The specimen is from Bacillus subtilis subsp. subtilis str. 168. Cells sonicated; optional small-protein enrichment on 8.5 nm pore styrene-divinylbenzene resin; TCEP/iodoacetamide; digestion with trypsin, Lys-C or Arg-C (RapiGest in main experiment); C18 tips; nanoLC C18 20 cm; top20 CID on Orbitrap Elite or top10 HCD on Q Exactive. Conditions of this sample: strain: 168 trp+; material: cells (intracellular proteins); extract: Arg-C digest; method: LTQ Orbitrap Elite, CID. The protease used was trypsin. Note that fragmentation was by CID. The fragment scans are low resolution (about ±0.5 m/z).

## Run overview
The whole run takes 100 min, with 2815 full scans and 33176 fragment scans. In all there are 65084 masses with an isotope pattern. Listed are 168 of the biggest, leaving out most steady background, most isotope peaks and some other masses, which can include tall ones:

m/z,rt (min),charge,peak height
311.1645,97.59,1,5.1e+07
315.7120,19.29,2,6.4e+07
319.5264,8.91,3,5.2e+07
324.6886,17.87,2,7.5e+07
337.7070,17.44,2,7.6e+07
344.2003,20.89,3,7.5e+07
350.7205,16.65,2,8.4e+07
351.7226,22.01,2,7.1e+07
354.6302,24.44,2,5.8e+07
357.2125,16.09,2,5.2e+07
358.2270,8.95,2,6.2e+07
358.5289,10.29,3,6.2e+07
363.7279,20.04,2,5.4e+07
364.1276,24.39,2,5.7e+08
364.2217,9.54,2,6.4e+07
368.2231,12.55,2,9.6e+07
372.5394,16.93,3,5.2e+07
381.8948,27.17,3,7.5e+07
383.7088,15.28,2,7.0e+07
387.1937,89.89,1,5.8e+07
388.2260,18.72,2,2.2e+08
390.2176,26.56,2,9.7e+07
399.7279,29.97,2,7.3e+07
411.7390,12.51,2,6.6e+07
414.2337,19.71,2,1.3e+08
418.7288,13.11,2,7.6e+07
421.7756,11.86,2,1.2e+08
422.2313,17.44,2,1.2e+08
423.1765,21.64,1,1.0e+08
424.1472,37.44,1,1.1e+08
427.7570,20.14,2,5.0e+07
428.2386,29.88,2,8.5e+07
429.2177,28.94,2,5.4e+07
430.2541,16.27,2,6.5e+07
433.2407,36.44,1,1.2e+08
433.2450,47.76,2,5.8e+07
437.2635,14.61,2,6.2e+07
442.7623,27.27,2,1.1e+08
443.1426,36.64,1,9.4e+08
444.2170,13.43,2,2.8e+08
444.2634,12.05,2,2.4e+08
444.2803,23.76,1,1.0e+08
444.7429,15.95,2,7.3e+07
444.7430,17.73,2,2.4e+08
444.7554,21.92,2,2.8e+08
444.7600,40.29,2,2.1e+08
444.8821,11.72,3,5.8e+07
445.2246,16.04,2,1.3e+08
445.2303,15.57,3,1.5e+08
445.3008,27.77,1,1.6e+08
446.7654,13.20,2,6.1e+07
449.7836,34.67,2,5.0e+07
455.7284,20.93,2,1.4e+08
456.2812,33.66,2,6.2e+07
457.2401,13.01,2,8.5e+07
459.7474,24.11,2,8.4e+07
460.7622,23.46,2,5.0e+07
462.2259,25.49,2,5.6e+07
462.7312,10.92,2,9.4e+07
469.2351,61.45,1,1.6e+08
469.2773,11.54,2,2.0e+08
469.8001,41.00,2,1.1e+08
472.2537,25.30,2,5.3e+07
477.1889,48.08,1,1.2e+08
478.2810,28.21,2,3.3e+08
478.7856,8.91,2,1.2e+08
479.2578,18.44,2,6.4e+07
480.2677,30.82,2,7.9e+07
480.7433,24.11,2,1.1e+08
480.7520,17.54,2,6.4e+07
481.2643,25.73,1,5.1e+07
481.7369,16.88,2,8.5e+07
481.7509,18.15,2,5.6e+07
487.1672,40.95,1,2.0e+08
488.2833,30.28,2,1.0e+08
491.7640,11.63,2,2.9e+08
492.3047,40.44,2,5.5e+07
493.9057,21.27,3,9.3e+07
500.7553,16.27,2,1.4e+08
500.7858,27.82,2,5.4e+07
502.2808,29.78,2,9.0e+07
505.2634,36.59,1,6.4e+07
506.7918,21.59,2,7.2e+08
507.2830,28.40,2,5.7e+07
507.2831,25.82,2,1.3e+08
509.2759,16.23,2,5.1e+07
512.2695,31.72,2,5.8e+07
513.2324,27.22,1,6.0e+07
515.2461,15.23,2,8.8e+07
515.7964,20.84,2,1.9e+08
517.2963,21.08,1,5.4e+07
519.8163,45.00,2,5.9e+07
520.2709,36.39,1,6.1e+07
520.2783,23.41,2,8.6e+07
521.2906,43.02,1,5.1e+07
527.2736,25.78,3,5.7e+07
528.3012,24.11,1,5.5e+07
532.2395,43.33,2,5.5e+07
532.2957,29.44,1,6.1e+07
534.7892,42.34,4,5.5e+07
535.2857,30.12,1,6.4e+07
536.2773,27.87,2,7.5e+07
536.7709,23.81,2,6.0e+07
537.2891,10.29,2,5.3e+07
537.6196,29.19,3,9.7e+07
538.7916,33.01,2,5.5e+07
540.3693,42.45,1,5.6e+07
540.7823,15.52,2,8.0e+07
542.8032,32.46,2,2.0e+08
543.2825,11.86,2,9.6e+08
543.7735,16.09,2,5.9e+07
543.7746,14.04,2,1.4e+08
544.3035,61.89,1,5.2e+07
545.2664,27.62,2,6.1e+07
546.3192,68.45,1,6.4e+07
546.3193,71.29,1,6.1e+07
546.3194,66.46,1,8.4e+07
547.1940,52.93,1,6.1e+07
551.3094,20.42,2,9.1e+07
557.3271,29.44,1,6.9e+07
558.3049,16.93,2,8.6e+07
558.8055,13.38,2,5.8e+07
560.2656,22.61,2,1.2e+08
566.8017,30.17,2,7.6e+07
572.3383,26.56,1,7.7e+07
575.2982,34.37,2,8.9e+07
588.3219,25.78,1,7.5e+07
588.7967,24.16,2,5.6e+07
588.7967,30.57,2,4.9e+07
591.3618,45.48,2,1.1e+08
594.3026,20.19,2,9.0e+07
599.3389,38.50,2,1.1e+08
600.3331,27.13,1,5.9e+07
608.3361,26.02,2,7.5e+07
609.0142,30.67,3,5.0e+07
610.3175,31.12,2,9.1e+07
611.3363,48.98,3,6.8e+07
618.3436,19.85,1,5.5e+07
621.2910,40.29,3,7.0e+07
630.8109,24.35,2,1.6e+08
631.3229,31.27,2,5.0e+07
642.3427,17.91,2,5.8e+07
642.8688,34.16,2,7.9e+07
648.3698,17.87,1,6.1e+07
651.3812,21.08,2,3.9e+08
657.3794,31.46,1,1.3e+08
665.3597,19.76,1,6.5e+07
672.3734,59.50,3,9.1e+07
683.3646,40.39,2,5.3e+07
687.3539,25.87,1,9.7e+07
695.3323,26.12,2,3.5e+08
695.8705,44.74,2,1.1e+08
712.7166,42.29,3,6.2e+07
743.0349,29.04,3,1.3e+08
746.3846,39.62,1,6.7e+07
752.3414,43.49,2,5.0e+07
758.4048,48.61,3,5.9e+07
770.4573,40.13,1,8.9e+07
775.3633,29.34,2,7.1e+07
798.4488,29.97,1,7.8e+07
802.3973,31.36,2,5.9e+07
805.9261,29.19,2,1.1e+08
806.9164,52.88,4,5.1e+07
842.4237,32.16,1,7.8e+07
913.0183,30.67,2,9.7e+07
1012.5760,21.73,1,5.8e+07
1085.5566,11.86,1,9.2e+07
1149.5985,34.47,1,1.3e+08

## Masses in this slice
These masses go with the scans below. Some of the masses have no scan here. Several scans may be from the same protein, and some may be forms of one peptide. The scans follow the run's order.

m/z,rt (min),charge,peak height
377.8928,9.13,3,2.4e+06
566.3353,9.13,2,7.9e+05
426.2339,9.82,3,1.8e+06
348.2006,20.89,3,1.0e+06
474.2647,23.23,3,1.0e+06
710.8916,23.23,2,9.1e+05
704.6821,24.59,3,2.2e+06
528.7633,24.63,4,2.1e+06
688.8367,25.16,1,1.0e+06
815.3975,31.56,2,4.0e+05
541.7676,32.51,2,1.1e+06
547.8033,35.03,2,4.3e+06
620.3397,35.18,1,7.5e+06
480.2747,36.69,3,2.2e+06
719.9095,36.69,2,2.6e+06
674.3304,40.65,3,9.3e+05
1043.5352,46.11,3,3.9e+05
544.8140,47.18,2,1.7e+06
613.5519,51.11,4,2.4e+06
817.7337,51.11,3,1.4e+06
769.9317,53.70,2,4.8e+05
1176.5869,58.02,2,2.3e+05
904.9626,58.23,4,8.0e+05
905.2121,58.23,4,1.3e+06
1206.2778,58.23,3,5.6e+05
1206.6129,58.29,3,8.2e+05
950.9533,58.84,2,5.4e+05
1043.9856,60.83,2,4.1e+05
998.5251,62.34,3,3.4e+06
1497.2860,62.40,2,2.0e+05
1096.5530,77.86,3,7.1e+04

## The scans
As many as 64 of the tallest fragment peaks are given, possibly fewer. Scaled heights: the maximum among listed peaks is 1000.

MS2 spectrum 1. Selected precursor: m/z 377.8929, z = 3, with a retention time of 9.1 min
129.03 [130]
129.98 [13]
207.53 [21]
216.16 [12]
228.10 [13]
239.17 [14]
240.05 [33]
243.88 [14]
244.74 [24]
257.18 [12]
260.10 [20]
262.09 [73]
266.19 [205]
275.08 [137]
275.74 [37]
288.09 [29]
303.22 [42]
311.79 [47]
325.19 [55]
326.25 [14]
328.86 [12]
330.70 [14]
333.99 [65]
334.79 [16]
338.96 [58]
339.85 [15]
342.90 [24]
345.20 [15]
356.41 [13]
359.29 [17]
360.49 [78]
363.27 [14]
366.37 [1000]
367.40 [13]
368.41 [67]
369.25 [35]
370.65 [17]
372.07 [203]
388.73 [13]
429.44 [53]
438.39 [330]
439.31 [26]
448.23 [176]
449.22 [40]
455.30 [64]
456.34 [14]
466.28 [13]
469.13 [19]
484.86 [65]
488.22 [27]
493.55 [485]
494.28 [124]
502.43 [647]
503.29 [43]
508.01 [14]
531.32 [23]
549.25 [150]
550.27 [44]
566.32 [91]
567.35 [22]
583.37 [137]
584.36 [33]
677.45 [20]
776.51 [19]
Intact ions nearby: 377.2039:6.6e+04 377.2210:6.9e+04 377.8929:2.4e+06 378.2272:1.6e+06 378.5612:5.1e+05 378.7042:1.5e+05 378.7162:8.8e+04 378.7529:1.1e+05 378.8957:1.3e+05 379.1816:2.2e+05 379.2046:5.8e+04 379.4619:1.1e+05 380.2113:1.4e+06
ID: KQVVKTWSR (prob. 99%)
Protein: Small ribosomal subunit protein uS19 (rpsS, P21476)
Fragment annotation: y2 = 262.09, y3 = 448.23, y4 = 549.25, y4²⁺ = 275.08, y5 = 677.45, y7²⁺ = 438.39, y8²⁺ = 502.43, b2²⁺ = 129.03, b4 = 455.30, b5 = 583.37, b6²⁺ = 342.90, y4-H2O²⁺ = 266.19, b5-NH3 = 566.32, precursor-H2O³⁺ = 372.07, y3 13C = 449.22, b4 13C = 456.34, y4 13C = 550.27, b5-NH3 13C = 567.35, b5 13C = 584.36

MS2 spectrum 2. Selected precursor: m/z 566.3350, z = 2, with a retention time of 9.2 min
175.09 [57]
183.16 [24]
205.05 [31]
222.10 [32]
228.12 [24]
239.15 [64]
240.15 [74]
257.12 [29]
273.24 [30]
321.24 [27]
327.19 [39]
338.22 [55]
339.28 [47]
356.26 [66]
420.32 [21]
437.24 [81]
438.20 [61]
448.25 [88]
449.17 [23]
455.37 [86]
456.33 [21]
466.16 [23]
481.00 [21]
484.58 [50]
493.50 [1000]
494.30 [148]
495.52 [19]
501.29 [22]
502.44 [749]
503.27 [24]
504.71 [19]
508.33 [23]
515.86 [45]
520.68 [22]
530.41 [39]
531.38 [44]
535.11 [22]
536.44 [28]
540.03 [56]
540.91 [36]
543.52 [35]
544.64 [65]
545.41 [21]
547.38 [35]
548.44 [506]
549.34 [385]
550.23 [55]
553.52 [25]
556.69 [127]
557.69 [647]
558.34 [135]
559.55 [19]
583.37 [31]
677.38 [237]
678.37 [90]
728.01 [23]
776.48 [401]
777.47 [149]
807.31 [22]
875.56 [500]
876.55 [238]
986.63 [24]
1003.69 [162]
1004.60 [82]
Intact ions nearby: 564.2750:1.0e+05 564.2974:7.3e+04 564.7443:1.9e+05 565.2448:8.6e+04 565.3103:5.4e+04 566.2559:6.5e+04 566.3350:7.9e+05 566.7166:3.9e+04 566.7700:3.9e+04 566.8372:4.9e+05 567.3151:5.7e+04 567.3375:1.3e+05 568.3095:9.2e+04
The same neutral mass as scan 1, at another charge and at about the same time. Shared peaks include that scan's b4, b5, y3, y4, y5 and y8²⁺.
ID: KQVVKTWSR (prob. 99%)
Protein: Small ribosomal subunit protein uS19 (rpsS, P21476)
Fragment annotation: y1 = 175.09, y3 = 448.25, y4 = 549.34, y5 = 677.38, y6 = 776.48, y7 = 875.56, y8 = 1003.69, y8²⁺ = 502.44, b2 = 257.12, b3 = 356.26, b4 = 455.37, b5 = 583.37, y4-H2O = 531.38, y8-NH3 = 986.63, y8-H2O²⁺ = 493.50, b2-H2O = 239.15, b2-NH3 = 240.15, b3-H2O = 338.22, b4-H2O = 437.24, precursor-H2O²⁺ = 557.69, y3 13C = 449.17, b4 13C = 456.33, y4 13C = 550.23, y5 13C = 678.37, y6 13C = 777.47, y7 13C = 876.55, y8 13C = 1004.60

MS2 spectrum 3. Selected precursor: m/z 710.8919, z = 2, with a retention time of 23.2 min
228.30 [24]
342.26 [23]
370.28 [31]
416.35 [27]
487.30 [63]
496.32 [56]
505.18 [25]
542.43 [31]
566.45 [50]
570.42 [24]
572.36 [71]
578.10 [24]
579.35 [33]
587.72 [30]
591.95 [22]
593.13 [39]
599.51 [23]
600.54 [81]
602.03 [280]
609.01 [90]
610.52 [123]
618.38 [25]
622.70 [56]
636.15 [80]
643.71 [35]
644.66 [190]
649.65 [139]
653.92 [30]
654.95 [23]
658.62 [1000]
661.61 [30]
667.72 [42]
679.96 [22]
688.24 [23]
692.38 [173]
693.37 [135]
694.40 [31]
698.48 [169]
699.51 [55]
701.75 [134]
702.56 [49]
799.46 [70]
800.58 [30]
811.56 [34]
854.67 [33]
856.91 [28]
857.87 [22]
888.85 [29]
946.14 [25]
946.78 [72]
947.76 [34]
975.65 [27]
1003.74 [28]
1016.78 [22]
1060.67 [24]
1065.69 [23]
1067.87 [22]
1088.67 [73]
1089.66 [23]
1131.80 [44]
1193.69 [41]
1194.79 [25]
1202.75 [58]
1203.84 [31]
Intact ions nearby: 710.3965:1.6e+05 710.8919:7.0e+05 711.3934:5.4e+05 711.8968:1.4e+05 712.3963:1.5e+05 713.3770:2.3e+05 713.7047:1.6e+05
ID: VKKGEGVTFGGAALS (prob. 99%)
Protein: Phosphoribosylformylglycinamidine cyclo-ligase (purM, P12043)
Fragment annotation: y12 = 1065.69, y13 = 1193.69, b2 = 228.30, b5 = 542.43, b6 = 599.51, b7 = 698.48, b8 = 799.46, b9 = 946.78, b10 = 1003.74, b11 = 1060.67, b12 = 1131.80, b13 = 1202.75, b13²⁺ = 602.03, b14²⁺ = 658.62, b14-H2O²⁺ = 649.65, precursor-H2O²⁺ = 701.75, b7 13C = 699.51, b8 13C = 800.58, b9 13C = 947.76, y13 13C = 1194.79, b13 13C = 1203.84

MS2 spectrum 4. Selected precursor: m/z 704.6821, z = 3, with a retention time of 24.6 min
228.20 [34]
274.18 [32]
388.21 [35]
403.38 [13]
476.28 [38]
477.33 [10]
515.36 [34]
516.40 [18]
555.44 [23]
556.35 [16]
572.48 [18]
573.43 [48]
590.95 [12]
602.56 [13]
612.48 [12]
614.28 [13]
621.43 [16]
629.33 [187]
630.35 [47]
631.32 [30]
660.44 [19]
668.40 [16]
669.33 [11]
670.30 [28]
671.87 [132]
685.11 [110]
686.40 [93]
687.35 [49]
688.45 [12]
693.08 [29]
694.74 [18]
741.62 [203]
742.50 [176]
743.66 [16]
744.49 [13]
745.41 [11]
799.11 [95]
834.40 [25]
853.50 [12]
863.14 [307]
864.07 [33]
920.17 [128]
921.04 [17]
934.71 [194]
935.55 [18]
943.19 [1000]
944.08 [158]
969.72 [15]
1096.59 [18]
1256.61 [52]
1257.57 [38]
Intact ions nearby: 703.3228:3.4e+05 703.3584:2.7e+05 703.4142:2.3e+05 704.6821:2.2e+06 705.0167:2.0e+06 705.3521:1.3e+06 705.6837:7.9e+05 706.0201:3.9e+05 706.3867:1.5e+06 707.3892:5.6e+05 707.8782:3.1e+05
ID: VKC[+57.0215]GADIPIEERDPEEVR (prob. 99%)
Protein: Methylthioribose-1-phosphate isomerase (mtnA, O31662)
Fragment annotation: y2 = 274.18, y5 = 629.33, y12²⁺ = 741.62, y13²⁺ = 799.11, y14²⁺ = 834.40, y15²⁺ = 863.14, y16²⁺ = 943.19, y17³⁺ = 671.87, b2 = 228.20, b3 = 388.21, b6 = 631.32, b16²⁺ = 920.17, y16-NH3²⁺ = 934.71, b12²⁺ or y11²⁺ = 685.11, y5 13C = 630.35

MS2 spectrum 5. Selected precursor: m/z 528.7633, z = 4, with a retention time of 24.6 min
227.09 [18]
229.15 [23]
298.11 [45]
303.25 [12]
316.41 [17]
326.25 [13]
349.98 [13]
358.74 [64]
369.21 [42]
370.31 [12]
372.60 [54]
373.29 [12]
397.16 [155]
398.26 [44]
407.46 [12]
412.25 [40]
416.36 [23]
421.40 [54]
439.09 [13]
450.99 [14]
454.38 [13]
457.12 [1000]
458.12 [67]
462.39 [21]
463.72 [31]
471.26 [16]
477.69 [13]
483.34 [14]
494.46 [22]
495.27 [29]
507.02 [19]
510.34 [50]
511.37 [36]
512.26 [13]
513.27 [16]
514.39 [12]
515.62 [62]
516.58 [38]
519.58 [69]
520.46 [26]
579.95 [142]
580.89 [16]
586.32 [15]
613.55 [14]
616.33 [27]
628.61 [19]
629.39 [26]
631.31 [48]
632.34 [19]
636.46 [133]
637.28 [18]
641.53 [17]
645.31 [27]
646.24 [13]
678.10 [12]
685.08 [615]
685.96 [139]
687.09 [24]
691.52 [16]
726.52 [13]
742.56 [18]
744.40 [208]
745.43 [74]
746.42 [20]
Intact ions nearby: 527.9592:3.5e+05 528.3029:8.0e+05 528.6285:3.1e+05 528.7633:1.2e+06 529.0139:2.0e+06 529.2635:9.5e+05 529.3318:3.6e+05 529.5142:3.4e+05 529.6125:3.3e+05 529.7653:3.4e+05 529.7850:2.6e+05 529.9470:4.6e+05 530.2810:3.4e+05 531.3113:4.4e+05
ID: VKC[+57.0215]GADIPIEERDPEEVR (prob. 99%)
Protein: Methylthioribose-1-phosphate isomerase (mtnA, O31662)
Fragment annotation: y5 = 629.39, y9²⁺ = 579.95, y10²⁺ = 636.46, b6 = 631.31, y11³⁺ or b12³⁺ = 457.12, y11²⁺ or b12²⁺ = 685.08, y6 or b7 = 744.40, b6 13C = 632.34

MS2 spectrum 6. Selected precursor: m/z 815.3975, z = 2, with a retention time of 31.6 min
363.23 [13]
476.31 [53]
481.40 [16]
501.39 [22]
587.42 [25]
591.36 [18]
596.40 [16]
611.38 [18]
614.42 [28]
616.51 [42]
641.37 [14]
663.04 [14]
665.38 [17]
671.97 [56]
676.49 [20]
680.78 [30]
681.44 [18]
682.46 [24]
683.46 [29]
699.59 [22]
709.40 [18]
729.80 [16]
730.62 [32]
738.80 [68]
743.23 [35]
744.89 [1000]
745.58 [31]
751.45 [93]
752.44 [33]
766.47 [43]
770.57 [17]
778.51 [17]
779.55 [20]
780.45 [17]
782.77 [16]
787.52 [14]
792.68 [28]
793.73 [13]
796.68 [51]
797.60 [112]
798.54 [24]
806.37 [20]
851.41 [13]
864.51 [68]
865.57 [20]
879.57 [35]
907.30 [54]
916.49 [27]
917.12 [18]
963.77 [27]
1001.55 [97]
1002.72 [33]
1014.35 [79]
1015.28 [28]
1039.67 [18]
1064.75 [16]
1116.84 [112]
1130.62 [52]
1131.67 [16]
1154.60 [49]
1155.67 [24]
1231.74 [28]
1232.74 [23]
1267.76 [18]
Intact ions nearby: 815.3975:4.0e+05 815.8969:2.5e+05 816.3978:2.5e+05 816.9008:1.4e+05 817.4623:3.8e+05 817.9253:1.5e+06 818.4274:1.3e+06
ID: GLVETEHIC[+57.0215]DITSR (prob. 99%)
Protein: ATP phosphoribosyltransferase (hisG, O34520)
Fragment annotation: y3 = 363.23, y4 = 476.31, y5 = 591.36, y6 = 751.45, y7 = 864.51, y8 = 1001.55, y8²⁺ = 501.39, y9 = 1130.62, y10 = 1231.74, y10²⁺ = 616.51, y12²⁺ = 730.62, b7 = 766.47, b8 = 879.57, b10 = 1154.60, y6 13C = 752.44, y7 13C = 865.57, y8 13C = 1002.72, y9 13C = 1131.67, b10 13C = 1155.67, y10 13C = 1232.74

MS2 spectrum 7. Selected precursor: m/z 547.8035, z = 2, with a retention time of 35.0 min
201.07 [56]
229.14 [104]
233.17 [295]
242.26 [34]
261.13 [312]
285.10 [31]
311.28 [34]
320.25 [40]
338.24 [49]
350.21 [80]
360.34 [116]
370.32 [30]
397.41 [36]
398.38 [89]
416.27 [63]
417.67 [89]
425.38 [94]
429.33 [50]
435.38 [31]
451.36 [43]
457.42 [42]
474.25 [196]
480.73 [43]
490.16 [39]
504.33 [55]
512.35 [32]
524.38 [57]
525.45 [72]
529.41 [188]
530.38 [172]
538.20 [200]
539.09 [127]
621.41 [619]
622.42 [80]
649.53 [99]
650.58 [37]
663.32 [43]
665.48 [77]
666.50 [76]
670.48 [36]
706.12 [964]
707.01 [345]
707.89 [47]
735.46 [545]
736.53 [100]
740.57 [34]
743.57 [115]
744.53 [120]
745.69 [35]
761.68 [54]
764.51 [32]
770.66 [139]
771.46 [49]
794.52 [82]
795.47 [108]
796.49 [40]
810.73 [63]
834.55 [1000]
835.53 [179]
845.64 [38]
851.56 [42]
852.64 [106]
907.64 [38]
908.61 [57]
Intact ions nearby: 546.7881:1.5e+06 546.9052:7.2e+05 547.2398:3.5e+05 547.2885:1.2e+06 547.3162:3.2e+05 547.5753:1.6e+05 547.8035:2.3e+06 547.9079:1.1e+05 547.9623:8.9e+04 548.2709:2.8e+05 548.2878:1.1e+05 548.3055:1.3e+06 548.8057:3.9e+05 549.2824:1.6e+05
ID: FIVNPVSYR (prob. 99%)
Protein: ATP phosphoribosyltransferase (hisG, O34520)
Fragment annotation: y2 = 338.24, y3 = 425.38, y4 = 524.38, y5 = 621.41, y5²⁺ = 311.28, y6 = 735.46, y7 = 834.55, b2 = 261.13, b3 = 360.34, b4 = 474.25, b6 = 670.48, y2-H2O = 320.25, b4-NH3 = 457.42, b7-NH3 = 740.57, a2 = 233.17, y5 13C = 622.42, y6 13C = 736.53, y7 13C = 835.53

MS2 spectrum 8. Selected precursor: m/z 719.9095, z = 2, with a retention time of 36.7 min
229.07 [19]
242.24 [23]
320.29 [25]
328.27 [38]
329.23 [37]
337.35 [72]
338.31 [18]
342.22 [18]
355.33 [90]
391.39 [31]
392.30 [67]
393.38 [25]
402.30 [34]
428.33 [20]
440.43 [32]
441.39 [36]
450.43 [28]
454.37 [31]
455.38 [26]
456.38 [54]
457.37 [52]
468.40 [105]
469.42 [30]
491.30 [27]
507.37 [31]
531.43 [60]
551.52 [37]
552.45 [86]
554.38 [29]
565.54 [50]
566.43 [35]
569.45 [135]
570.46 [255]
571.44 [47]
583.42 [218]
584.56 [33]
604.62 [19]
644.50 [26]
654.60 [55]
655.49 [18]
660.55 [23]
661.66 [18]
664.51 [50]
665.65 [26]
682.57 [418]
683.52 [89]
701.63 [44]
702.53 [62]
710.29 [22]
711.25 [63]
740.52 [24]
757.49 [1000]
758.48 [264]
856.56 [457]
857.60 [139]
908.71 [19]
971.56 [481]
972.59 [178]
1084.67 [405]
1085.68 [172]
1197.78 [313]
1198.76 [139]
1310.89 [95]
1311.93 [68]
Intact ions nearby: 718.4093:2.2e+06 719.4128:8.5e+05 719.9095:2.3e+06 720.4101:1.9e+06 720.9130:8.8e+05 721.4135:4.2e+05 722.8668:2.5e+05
ID: KLIIDVPEENLR (prob. 99%)
Protein: ATP phosphoribosyltransferase (hisG, O34520)
Fragment annotation: y3 = 402.30, y4 = 531.43, y5 = 660.55, y6 = 757.49, y7 = 856.56, y8 = 971.56, y9 = 1084.67, y10 = 1197.78, y11 = 1310.89, b2 = 242.24, b3 = 355.33, b4 = 468.40, b5 = 583.42, b6 = 682.57, b8 = 908.71, y6-NH3 = 740.52, b3-H2O = 337.35, b4-H2O = 450.43, b5-H2O = 565.54, b6-H2O = 664.51, a4 = 440.43, a6 = 654.60, b4 13C = 469.42, b5 13C = 584.56, b6 13C = 683.52, y6 13C = 758.48, y7 13C = 857.60, y8 13C = 972.59, y9 13C = 1085.68, y10 13C = 1198.76, y11 13C = 1311.93

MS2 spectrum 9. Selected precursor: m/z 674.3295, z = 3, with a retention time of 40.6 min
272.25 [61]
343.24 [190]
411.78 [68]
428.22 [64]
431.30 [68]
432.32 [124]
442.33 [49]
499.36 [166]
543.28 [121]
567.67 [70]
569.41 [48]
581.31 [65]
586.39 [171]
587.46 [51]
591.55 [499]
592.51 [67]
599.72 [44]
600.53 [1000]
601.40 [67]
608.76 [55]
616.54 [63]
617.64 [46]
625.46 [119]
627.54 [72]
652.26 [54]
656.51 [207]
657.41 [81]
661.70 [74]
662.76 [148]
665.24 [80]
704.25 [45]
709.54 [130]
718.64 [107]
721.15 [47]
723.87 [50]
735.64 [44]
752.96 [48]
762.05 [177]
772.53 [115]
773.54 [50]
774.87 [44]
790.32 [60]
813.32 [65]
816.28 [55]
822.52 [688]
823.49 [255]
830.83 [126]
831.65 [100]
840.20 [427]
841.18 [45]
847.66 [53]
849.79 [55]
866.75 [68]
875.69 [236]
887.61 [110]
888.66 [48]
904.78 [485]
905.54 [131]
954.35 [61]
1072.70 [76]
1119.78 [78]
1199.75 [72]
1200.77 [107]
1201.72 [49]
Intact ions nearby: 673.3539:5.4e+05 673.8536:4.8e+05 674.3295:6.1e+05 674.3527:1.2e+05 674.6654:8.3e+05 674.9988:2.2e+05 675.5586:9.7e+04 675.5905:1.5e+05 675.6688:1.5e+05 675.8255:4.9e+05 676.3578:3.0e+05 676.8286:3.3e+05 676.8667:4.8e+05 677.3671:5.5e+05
ID: C[+57.0215]HLAVAGLPNTDWSGVAPR (prob. 90%)
Protein: ATP phosphoribosyltransferase (hisG, O34520)
Fragment annotation: y2 = 272.25, y3 = 343.24, y4 = 442.33, y5 = 499.36, y6 = 586.39, y7 = 772.53, y8 = 887.61, y11 = 1199.75, y11²⁺ = 600.53, y14²⁺ = 721.15, b5 = 581.31, b6 = 652.26, b8 = 822.52, b8²⁺ = 411.78, b12²⁺ = 625.46, b13²⁺ = 718.64, b14²⁺ = 762.05, b16²⁺ = 840.20, b17²⁺ = 875.69, y6-NH3 = 569.41, y11-H2O²⁺ = 591.55, b14-H2O²⁺ = 752.96, b13-H2O²⁺ or b7 = 709.54, y6 13C = 587.46, y7 13C = 773.54, b8 13C = 823.49, y8 13C = 888.66

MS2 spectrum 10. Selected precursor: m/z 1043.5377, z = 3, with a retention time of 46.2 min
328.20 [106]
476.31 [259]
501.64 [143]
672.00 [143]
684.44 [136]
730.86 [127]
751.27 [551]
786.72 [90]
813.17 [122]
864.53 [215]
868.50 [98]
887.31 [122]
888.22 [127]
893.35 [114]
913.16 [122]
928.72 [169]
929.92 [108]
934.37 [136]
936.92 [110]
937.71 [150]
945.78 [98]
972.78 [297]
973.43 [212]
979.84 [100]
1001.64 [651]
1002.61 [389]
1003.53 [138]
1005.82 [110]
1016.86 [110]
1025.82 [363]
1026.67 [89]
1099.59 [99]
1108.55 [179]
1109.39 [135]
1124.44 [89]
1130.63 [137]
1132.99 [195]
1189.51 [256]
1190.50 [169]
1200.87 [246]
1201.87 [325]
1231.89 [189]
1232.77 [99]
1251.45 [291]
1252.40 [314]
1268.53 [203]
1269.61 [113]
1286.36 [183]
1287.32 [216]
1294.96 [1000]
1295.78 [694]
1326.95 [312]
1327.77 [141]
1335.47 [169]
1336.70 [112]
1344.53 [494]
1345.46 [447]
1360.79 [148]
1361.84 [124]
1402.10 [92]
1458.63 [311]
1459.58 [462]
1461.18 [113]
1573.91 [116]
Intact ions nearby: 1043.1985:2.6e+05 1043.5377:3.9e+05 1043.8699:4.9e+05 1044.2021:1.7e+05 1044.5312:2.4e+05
Relative to scan 6, this peptide measures about 1498.81 Da heavier. Recurring here: that scan's y4, y6, y7 and y9.
ID: IVDIVSTGQTLKEN[+0.9840]GLVETEHIC[+57.0215]DITSR (prob. 85%)
Protein: ATP phosphoribosyltransferase (hisG, O34520)
Fragment annotation: y4 = 476.31, y6 = 751.27, y7 = 864.53, y9 = 1130.63, y11 = 1360.79, y12 = 1459.58, y16²⁺ = 937.71, y19²⁺ = 1108.55, y23²⁺ = 1294.96, y24²⁺ = 1344.53, y26²⁺ = 1458.63, b3 = 328.20, b24²⁺ = 1326.95, y23-H2O²⁺ = 1286.36, y8 or y17²⁺ = 1001.64, y11 13C = 1361.84

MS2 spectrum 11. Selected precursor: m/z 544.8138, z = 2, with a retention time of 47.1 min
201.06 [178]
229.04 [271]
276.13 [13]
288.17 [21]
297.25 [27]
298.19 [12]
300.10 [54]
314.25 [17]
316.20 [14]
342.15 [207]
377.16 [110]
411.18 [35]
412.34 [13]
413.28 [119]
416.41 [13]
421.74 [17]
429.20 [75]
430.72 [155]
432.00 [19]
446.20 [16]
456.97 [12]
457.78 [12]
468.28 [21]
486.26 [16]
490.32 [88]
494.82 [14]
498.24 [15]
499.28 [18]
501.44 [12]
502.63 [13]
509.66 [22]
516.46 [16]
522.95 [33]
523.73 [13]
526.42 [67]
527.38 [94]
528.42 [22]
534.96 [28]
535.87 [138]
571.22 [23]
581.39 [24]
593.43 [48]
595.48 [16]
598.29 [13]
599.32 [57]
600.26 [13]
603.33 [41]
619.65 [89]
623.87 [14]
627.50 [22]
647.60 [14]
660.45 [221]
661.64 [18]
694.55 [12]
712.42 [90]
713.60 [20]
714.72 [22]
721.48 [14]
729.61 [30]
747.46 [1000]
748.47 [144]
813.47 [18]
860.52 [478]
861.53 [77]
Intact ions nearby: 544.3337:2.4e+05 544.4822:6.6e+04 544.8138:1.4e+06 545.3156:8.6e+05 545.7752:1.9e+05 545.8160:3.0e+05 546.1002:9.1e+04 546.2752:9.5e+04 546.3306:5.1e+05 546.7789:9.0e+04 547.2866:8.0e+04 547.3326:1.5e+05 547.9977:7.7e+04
ID: DLISGIITEK (prob. 99%)
Protein: Methylthioribose-1-phosphate isomerase (mtnA, O31662)
Fragment annotation: y3 = 377.16, y4 = 490.32, y5 = 603.33, y6 = 660.45, y7 = 747.46, y8 = 860.52, y8²⁺ = 430.72, b2 = 229.04, b3 = 342.15, b4 = 429.20, b6 = 599.32, b7 = 712.42, b4-H2O = 411.18, b5-H2O = 468.28, b6-H2O = 581.39, a2 = 201.06, precursor-H2O²⁺ = 535.87, b4-H2O 13C = 412.34, b6 13C = 600.26, y6 13C = 661.64, b7 13C = 713.60, y7 13C = 748.47, y8 13C = 861.53

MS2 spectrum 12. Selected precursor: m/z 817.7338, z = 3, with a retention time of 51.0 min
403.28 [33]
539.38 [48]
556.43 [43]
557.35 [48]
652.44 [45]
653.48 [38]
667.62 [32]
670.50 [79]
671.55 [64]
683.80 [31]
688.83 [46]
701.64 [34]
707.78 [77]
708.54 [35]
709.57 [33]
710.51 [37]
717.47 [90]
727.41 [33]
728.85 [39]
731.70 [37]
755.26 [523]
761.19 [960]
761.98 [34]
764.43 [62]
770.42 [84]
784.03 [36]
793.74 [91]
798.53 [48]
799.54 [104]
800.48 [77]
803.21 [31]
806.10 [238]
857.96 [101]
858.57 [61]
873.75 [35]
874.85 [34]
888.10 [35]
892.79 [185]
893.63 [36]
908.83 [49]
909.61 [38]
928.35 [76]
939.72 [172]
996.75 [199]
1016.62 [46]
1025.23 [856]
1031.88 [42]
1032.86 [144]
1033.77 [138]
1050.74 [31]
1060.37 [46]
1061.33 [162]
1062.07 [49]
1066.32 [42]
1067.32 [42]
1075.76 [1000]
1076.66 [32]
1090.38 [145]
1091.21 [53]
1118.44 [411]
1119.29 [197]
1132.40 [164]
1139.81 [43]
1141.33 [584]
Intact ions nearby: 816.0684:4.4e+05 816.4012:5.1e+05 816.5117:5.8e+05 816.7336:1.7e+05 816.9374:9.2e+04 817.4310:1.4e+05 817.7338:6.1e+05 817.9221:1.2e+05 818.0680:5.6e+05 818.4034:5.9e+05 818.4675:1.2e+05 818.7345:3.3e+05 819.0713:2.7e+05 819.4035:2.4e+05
ID: GIMTGNYEEEIEQLFKGEKVH (prob. 90%)
Protein: Methylthioribose-1-phosphate isomerase (mtnA, O31662)
Fragment annotation: y12²⁺ = 728.85, y13²⁺ = 793.74, y14²⁺ = 857.96, y15²⁺ = 939.72, y16²⁺ = 996.75, y17²⁺ = 1025.23, y18²⁺ = 1075.76, y18³⁺ = 717.47, y19²⁺ = 1141.33, y19³⁺ = 761.19, b4 = 403.28, b19-H2O²⁺ or b19-NH3²⁺ = 1090.38

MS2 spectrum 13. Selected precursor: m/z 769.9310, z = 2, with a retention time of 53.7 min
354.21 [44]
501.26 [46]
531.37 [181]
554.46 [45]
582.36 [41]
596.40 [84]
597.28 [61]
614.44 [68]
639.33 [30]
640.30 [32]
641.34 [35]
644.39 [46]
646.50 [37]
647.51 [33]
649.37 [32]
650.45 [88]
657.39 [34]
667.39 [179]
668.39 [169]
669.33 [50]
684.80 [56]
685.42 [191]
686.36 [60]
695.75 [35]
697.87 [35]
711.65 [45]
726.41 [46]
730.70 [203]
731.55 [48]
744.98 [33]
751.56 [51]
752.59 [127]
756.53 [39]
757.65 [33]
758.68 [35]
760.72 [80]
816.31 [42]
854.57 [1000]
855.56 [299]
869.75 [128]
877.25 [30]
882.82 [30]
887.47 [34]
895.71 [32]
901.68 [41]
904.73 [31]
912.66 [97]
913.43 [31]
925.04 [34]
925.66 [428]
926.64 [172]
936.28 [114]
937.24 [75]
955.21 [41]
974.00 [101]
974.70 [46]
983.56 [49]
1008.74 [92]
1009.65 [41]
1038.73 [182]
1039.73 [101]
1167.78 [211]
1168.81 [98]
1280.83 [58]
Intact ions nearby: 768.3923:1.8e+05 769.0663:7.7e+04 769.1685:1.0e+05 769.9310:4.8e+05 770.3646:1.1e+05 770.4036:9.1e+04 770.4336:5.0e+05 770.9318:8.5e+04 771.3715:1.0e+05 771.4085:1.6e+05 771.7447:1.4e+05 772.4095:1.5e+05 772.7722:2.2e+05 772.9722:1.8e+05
ID: NGSIELAPLIGLADR (prob. 99%)
Protein: ATP phosphoribosyltransferase (hisG, O34520)
Fragment annotation: y5 = 531.37, y6 = 644.39, y8 = 854.57, y9 = 925.66, y10 = 1038.73, y11 = 1167.78, y12 = 1280.83, b5 = 501.26, b6 = 614.44, b7 = 685.42, b9 = 895.71, b10 = 1008.74, b4-H2O = 354.21, b6-H2O = 596.40, b7-H2O = 667.39, b7 13C = 686.36, y8 13C = 855.56, y9 13C = 926.64, b10 13C = 1009.65, y10 13C = 1039.73, y11 13C = 1168.81

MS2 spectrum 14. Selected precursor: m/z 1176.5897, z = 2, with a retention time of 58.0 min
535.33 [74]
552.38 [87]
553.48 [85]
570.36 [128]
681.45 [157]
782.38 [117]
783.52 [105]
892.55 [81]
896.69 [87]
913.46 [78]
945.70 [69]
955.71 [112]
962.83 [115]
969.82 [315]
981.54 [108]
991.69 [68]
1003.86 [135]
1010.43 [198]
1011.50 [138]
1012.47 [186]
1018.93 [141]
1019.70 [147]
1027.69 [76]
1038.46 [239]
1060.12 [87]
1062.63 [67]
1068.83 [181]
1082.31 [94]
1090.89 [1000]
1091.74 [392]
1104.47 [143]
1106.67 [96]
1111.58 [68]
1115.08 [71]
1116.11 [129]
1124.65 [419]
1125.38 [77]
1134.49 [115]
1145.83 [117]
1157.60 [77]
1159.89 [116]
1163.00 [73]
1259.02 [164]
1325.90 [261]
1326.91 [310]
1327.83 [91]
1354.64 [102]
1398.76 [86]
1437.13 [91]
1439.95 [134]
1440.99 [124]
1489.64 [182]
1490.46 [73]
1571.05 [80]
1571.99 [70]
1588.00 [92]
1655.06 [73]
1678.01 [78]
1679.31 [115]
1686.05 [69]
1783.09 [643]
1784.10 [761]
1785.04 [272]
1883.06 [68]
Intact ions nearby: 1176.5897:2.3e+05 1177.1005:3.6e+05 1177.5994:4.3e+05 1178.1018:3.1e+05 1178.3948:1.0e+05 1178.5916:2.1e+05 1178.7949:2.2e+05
ID: TAPSNVPVFNPAFDITPHDLIS (prob. 90%)
Protein: Methylthioribose-1-phosphate isomerase (mtnA, O31662)
Fragment annotation: y6 = 681.45, y7 = 782.38, y10 = 1157.60, y12 = 1325.90, y15 = 1686.05, y16 = 1783.09, y20²⁺ = 1090.89, b6 = 570.36, b9 = 913.46, b10 = 1027.69, b11 = 1124.65, b15 = 1571.05, b6-H2O = 552.38, b9-NH3 = 896.69, b11-H2O = 1106.67, b16-NH3 = 1655.06, y9 or b10-NH3 = 1010.43, y13 or b14-H2O = 1439.95, b15 13C = 1571.99, y16 13C = 1784.10

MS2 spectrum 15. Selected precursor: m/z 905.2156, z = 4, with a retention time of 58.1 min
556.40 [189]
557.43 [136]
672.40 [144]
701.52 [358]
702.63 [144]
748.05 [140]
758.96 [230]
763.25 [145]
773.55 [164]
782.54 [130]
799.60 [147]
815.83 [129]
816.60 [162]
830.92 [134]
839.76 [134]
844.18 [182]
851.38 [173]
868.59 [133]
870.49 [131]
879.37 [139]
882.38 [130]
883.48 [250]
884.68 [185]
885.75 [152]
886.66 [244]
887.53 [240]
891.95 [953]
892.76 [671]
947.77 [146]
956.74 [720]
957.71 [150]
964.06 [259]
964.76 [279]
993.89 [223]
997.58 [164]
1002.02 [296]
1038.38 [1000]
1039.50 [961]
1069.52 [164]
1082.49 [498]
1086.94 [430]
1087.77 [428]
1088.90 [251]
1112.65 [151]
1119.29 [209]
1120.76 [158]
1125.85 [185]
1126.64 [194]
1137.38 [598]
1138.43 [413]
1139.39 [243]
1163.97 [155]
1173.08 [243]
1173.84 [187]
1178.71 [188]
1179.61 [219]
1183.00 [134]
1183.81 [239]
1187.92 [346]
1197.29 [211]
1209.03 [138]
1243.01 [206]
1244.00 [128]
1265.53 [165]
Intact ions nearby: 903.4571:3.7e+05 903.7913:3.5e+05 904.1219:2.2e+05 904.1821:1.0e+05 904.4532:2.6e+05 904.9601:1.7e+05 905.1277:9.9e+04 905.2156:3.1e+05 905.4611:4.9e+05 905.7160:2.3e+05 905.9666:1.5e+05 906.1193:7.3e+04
ID: KVLLDDAELDLDTTYEPFERPLGEELLEPTR selected as M+1 (prob. 85%)
Protein: Phosphoribosylformylglycinamidine cyclo-ligase (purM, P12043)
Fragment annotation: y15²⁺ = 891.95, y16²⁺ = 956.74, y17²⁺ = 1038.38, b9 = 997.58, b10 = 1112.65, b28³⁺ = 1082.49

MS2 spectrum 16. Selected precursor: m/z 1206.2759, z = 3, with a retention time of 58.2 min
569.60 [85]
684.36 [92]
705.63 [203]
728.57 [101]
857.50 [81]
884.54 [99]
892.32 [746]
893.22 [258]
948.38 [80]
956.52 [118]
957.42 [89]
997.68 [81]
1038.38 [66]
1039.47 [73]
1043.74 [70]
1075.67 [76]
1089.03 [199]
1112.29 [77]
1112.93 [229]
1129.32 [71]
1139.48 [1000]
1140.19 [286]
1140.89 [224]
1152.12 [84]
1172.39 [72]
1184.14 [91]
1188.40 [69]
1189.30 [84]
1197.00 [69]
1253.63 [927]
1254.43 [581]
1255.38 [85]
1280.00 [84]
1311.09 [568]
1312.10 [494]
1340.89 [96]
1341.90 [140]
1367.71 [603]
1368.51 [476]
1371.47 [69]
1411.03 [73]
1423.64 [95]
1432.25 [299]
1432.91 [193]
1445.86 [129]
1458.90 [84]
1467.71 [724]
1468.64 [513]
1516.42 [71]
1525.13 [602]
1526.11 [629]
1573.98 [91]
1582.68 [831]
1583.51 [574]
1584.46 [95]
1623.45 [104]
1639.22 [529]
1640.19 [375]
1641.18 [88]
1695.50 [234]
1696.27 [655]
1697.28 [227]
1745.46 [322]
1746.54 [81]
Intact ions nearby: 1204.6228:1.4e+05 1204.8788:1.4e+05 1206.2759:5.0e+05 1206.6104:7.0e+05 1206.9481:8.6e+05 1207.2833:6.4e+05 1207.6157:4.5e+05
ID: KVLLDDAELDLDTTYEPFERPLGEELLEPTR (prob. 99%)
Protein: Phosphoribosylformylglycinamidine cyclo-ligase (purM, P12043)
Fragment annotation: y6 = 728.57, y7 = 857.50, y9 = 1043.74, y11 = 1253.63, y12²⁺ = 705.63, y15²⁺ = 892.32, y16²⁺ = 956.52, y17²⁺ = 1038.38, y18²⁺ = 1089.03, y19²⁺ = 1139.48, y20²⁺ = 1197.00, y22²⁺ = 1311.09, y25²⁺ = 1467.71, y26²⁺ = 1525.13, y27²⁺ = 1582.68, y28²⁺ = 1639.22, y29²⁺ = 1695.50, b6 = 684.36, b8 = 884.54, b9 = 997.68, b12 = 1340.89, b27³⁺ = 1039.47, b13-H2O = 1423.64, y11 13C = 1254.43

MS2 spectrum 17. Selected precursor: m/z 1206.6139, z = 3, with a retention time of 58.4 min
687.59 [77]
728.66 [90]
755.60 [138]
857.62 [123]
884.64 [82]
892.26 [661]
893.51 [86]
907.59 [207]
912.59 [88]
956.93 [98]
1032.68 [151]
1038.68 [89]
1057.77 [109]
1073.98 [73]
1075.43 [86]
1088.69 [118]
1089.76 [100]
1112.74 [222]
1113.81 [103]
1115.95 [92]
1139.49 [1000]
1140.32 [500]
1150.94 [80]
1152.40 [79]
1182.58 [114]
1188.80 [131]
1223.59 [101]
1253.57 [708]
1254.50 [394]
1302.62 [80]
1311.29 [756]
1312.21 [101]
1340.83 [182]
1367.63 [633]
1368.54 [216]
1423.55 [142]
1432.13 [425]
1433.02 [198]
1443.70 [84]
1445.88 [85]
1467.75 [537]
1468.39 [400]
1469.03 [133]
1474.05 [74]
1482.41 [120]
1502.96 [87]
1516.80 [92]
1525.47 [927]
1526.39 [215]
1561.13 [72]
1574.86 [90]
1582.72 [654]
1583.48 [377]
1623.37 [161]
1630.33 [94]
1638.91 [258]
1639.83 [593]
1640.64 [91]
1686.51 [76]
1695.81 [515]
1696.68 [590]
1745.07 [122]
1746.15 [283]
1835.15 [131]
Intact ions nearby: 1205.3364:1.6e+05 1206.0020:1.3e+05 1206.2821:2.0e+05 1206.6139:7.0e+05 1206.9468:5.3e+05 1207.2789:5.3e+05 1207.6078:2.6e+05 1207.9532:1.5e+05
ID: unidentified

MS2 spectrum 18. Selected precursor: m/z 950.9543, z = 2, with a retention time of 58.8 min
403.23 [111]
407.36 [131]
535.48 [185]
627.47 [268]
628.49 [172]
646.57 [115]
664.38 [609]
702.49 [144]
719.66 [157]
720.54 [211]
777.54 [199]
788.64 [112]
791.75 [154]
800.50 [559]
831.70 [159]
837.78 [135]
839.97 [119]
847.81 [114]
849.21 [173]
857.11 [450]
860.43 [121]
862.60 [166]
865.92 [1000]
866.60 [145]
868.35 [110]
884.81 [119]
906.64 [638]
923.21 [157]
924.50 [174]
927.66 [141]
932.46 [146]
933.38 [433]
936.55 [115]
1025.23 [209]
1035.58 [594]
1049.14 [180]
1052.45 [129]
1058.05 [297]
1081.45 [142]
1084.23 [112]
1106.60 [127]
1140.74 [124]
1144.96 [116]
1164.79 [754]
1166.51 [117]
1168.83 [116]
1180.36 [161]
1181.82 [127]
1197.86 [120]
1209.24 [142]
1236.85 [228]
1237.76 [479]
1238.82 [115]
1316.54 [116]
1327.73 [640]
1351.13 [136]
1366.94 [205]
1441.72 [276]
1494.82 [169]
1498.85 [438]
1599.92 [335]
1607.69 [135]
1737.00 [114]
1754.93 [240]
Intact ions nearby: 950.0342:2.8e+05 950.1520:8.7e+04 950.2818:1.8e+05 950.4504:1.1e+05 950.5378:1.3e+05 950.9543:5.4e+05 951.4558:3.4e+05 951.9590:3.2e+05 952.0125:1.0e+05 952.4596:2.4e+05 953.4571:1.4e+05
Compared with scan 12, this peptide measures about 550.29 Da lighter. Recurring here: scan 12's b4. Moved by the same mass, divided by the ion's charge: scan 12's y18²⁺ to 800.50 (y13²⁺ here), y19²⁺ to 865.92 (y14²⁺ here).
ID: GIMTGNYEEEIEQLFK (prob. 99%)
Protein: Methylthioribose-1-phosphate isomerase (mtnA, O31662)
Fragment annotation: y3 = 407.36, y4 = 535.48, y5 = 664.38, y6 = 777.54, y7 = 906.64, y8 = 1035.58, y9 = 1164.79, y10 = 1327.73, y11 = 1441.72, y12 = 1498.85, y13 = 1599.92, y13²⁺ = 800.50, y14²⁺ = 865.92, b4 = 403.23, b8 = 866.60, b11 = 1237.76, b13 = 1494.82, b14 = 1607.69, b15 = 1754.93, y5-H2O = 646.57, y14-H2O²⁺ = 857.11, b7-NH3 = 720.54, b10-H2O = 1106.60, b15-H2O = 1737.00, b11 13C = 1238.82

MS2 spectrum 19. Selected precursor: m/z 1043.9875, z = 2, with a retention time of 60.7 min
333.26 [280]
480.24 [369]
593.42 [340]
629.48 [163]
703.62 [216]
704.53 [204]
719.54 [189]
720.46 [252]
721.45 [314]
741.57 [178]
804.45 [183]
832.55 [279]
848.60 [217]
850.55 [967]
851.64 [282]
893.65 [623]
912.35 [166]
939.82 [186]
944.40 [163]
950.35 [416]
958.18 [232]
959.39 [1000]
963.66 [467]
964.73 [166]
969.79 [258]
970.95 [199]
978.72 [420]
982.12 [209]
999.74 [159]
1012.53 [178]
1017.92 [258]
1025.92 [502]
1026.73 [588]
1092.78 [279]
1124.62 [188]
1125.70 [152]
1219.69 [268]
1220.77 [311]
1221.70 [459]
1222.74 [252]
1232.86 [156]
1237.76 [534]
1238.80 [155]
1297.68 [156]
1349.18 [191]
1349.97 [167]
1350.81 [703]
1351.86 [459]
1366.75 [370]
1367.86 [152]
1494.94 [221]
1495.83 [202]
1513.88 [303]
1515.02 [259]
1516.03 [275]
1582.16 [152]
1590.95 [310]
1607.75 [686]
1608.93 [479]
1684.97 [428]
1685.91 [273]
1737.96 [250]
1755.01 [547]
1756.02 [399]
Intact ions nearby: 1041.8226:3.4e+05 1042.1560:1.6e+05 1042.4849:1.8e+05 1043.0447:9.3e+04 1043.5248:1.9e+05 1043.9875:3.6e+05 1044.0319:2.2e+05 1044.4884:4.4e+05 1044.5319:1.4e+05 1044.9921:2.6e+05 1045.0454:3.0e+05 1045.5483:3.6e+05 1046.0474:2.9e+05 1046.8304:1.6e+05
Compared with scan 18, this peptide measures about 186.07 Da heavier. Recurring here: scan 18's b11, b14 and b15. Shifted by that mass: scan 18's y3 to 593.42 (y5 here), y4 to 721.45 (y6 here), y5 to 850.55 (y7 here), y6 to 963.66 (y8 here), y7 to 1092.78 (y9 here).
ID: GIMTGNYEEEIEQLFKGE (prob. 99%)
Protein: Methylthioribose-1-phosphate isomerase (mtnA, O31662)
Fragment annotation: y3 = 333.26, y4 = 480.24, y5 = 593.42, y6 = 721.45, y7 = 850.55, y8 = 963.66, y9 = 1092.78, y10 = 1221.70, y11 = 1350.81, y12 = 1513.88, y14 = 1684.97, y15²⁺ = 893.65, y16²⁺ = 959.39, b10 = 1124.62, b11 = 1237.76, b12 = 1366.75, b14 = 1607.75, b15 = 1755.01, y7-H2O = 832.55, b7-H2O = 719.54, b7-NH3 = 720.46, b8-H2O = 848.60, b11-H2O = 1219.69, b15-NH3 = 1737.96, y7 13C = 851.64, y8 13C = 964.73, b10 13C = 1125.70, y10 13C = 1222.74, b11 13C = 1238.80, y11 13C = 1351.86, b12 13C = 1367.86, y12 13C = 1515.02, b14 13C = 1608.93, y14 13C = 1685.91, b15 13C = 1756.02

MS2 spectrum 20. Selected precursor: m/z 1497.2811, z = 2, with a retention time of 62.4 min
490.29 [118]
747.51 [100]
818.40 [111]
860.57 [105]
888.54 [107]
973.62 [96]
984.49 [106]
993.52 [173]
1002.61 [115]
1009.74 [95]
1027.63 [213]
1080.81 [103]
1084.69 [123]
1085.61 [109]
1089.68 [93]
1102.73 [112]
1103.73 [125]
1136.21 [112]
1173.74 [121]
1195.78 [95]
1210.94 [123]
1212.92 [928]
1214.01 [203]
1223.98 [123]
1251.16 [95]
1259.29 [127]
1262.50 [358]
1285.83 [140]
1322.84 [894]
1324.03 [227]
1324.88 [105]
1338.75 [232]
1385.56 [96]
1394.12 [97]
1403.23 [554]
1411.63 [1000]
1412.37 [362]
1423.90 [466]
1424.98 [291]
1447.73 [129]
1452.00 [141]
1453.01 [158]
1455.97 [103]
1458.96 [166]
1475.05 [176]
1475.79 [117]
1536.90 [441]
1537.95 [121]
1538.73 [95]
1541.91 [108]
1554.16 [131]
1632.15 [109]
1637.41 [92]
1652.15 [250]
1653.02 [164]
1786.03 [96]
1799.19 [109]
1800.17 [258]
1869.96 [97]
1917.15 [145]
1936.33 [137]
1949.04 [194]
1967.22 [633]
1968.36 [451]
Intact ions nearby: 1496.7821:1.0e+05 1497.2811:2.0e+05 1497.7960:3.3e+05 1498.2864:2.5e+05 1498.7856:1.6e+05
Relative to scan 14, the neutral mass is about 641.38 Da heavier. The peaks in common include scan 14's b10. Moved by the same mass, divided by the ion's charge: scan 14's y6 to 1322.84 (y12 here), y7 to 1423.90 (y13 here), y10 to 1799.19 (y16 here), y12 to 1967.22 (y18 here), y20²⁺ to 1411.63 (y26²⁺ here).
ID: TAPSNVPVFNPAFDITPHDLISGIITEK (prob. 99%)
Protein: Methylthioribose-1-phosphate isomerase (mtnA, O31662)
Fragment annotation: y4 = 490.29, y7 = 747.51, y8 = 860.57, y9 = 973.62, y12 = 1322.84, y13 = 1423.90, y14 = 1536.90, y16 = 1799.19, y17 = 1869.96, y18 = 1967.22, y22²⁺ = 1212.92, y23²⁺ = 1262.50, y26²⁺ = 1411.63, b10 = 1027.63, b12 = 1195.78, b10-H2O = 1009.74, y12 13C = 1324.03, y13 13C = 1424.98, y14 13C = 1537.95, y18 13C = 1968.36

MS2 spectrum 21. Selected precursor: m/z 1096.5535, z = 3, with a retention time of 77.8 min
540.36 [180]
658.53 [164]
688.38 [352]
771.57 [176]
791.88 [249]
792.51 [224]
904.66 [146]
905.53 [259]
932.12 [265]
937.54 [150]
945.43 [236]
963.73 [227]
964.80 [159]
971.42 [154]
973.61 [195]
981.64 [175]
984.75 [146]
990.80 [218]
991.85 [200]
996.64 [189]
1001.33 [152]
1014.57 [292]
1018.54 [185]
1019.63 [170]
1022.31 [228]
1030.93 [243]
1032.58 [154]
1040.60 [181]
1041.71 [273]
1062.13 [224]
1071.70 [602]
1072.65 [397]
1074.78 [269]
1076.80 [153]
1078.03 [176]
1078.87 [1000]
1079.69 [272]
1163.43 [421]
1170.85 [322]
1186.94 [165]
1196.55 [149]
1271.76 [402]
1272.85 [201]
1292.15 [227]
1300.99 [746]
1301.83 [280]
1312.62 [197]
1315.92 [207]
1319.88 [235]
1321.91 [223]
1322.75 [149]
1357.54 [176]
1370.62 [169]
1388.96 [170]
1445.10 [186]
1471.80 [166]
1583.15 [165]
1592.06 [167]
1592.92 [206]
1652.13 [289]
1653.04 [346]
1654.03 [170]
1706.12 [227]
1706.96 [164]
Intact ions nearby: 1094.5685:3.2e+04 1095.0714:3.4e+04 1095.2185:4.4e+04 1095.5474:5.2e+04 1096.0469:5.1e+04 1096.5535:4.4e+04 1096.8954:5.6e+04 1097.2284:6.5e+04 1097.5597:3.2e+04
ID: GADISMIFQDPMTALNPTLTVGDQLGEALLR (prob. 90%)
Protein: Dipeptide transport ATP-binding protein DppD (dppD, P26905)
Fragment annotation: y6 = 658.53, y7 = 771.57, y9 = 1014.57, y10 = 1071.70, y11 = 1170.85, y12 = 1271.76, y15 = 1583.15, y17²⁺ = 905.53, y22²⁺ = 1163.43, y24²⁺ = 1300.99, y25²⁺ = 1357.54, b7 = 688.38, b9 = 963.73, b10 = 1078.87, b15 = 1592.06, b16 = 1706.12, b25²⁺ = 1315.92, y9-H2O = 996.64, b9 13C = 964.80, y10 13C = 1072.65, b10 13C = 1079.69, y12 13C = 1272.85, b15 13C = 1592.92, b16 13C = 1706.96

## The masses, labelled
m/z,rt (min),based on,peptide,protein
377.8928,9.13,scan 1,KQVVKTWSR,rpsS
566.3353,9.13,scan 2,KQVVKTWSR,rpsS
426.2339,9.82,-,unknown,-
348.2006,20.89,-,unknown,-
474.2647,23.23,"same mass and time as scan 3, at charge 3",VKKGEGVTFGGAALS,purM
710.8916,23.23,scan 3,VKKGEGVTFGGAALS,purM
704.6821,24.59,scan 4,VKC[+57.0215]GADIPIEERDPEEVR,mtnA
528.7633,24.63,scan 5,VKC[+57.0215]GADIPIEERDPEEVR,mtnA
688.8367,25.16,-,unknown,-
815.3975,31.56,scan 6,GLVETEHIC[+57.0215]DITSR,hisG
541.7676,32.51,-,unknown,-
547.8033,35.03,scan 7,FIVNPVSYR,hisG
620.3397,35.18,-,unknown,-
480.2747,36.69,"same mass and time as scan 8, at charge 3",KLIIDVPEENLR,hisG
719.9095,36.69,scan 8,KLIIDVPEENLR,hisG
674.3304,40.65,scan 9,C[+57.0215]HLAVAGLPNTDWSGVAPR,hisG
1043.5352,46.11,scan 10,IVDIVSTGQTLKEN[+0.9840]GLVETEHIC[+57.0215]DITSR,hisG
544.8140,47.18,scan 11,DLISGIITEK,mtnA
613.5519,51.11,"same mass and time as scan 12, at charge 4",GIMTGNYEEEIEQLFKGEKVH,mtnA
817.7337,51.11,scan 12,GIMTGNYEEEIEQLFKGEKVH,mtnA
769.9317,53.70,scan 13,NGSIELAPLIGLADR,hisG
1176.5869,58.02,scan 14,TAPSNVPVFNPAFDITPHDLIS,mtnA
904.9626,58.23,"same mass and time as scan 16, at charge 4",KVLLDDAELDLDTTYEPFERPLGEELLEPTR,purM
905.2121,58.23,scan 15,KVLLDDAELDLDTTYEPFERPLGEELLEPTR selected as M+1,purM
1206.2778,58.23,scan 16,KVLLDDAELDLDTTYEPFERPLGEELLEPTR,purM
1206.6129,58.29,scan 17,unknown,-
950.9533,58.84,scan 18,GIMTGNYEEEIEQLFK,mtnA
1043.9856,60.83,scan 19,GIMTGNYEEEIEQLFKGE,mtnA
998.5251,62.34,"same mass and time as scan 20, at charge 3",TAPSNVPVFNPAFDITPHDLISGIITEK,mtnA
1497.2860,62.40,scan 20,TAPSNVPVFNPAFDITPHDLISGIITEK,mtnA
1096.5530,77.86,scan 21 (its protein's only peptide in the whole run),GADISMIFQDPMTALNPTLTVGDQLGEALLR,dppD (rests on one peptide)

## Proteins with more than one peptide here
- Scans 3, 15 and 16: 2 peptides of Phosphoribosylformylglycinamidine cyclo-ligase (purM, P12043). These scans cover residues 196-226 and 332-346 of its 346 residues.
- Scans 4, 5, 11, 12, 14, 18, 19 and 20: 7 peptides of Methylthioribose-1-phosphate isomerase (mtnA, O31662). These scans cover residues 281-298 and 305-353 of its 353 residues.
- Scans 6, 7, 8, 9, 10 and 13: 6 peptides of ATP phosphoribosyltransferase (hisG, O34520). These scans cover residues 38-49, 95-113 and 139-190 of its 213 residues.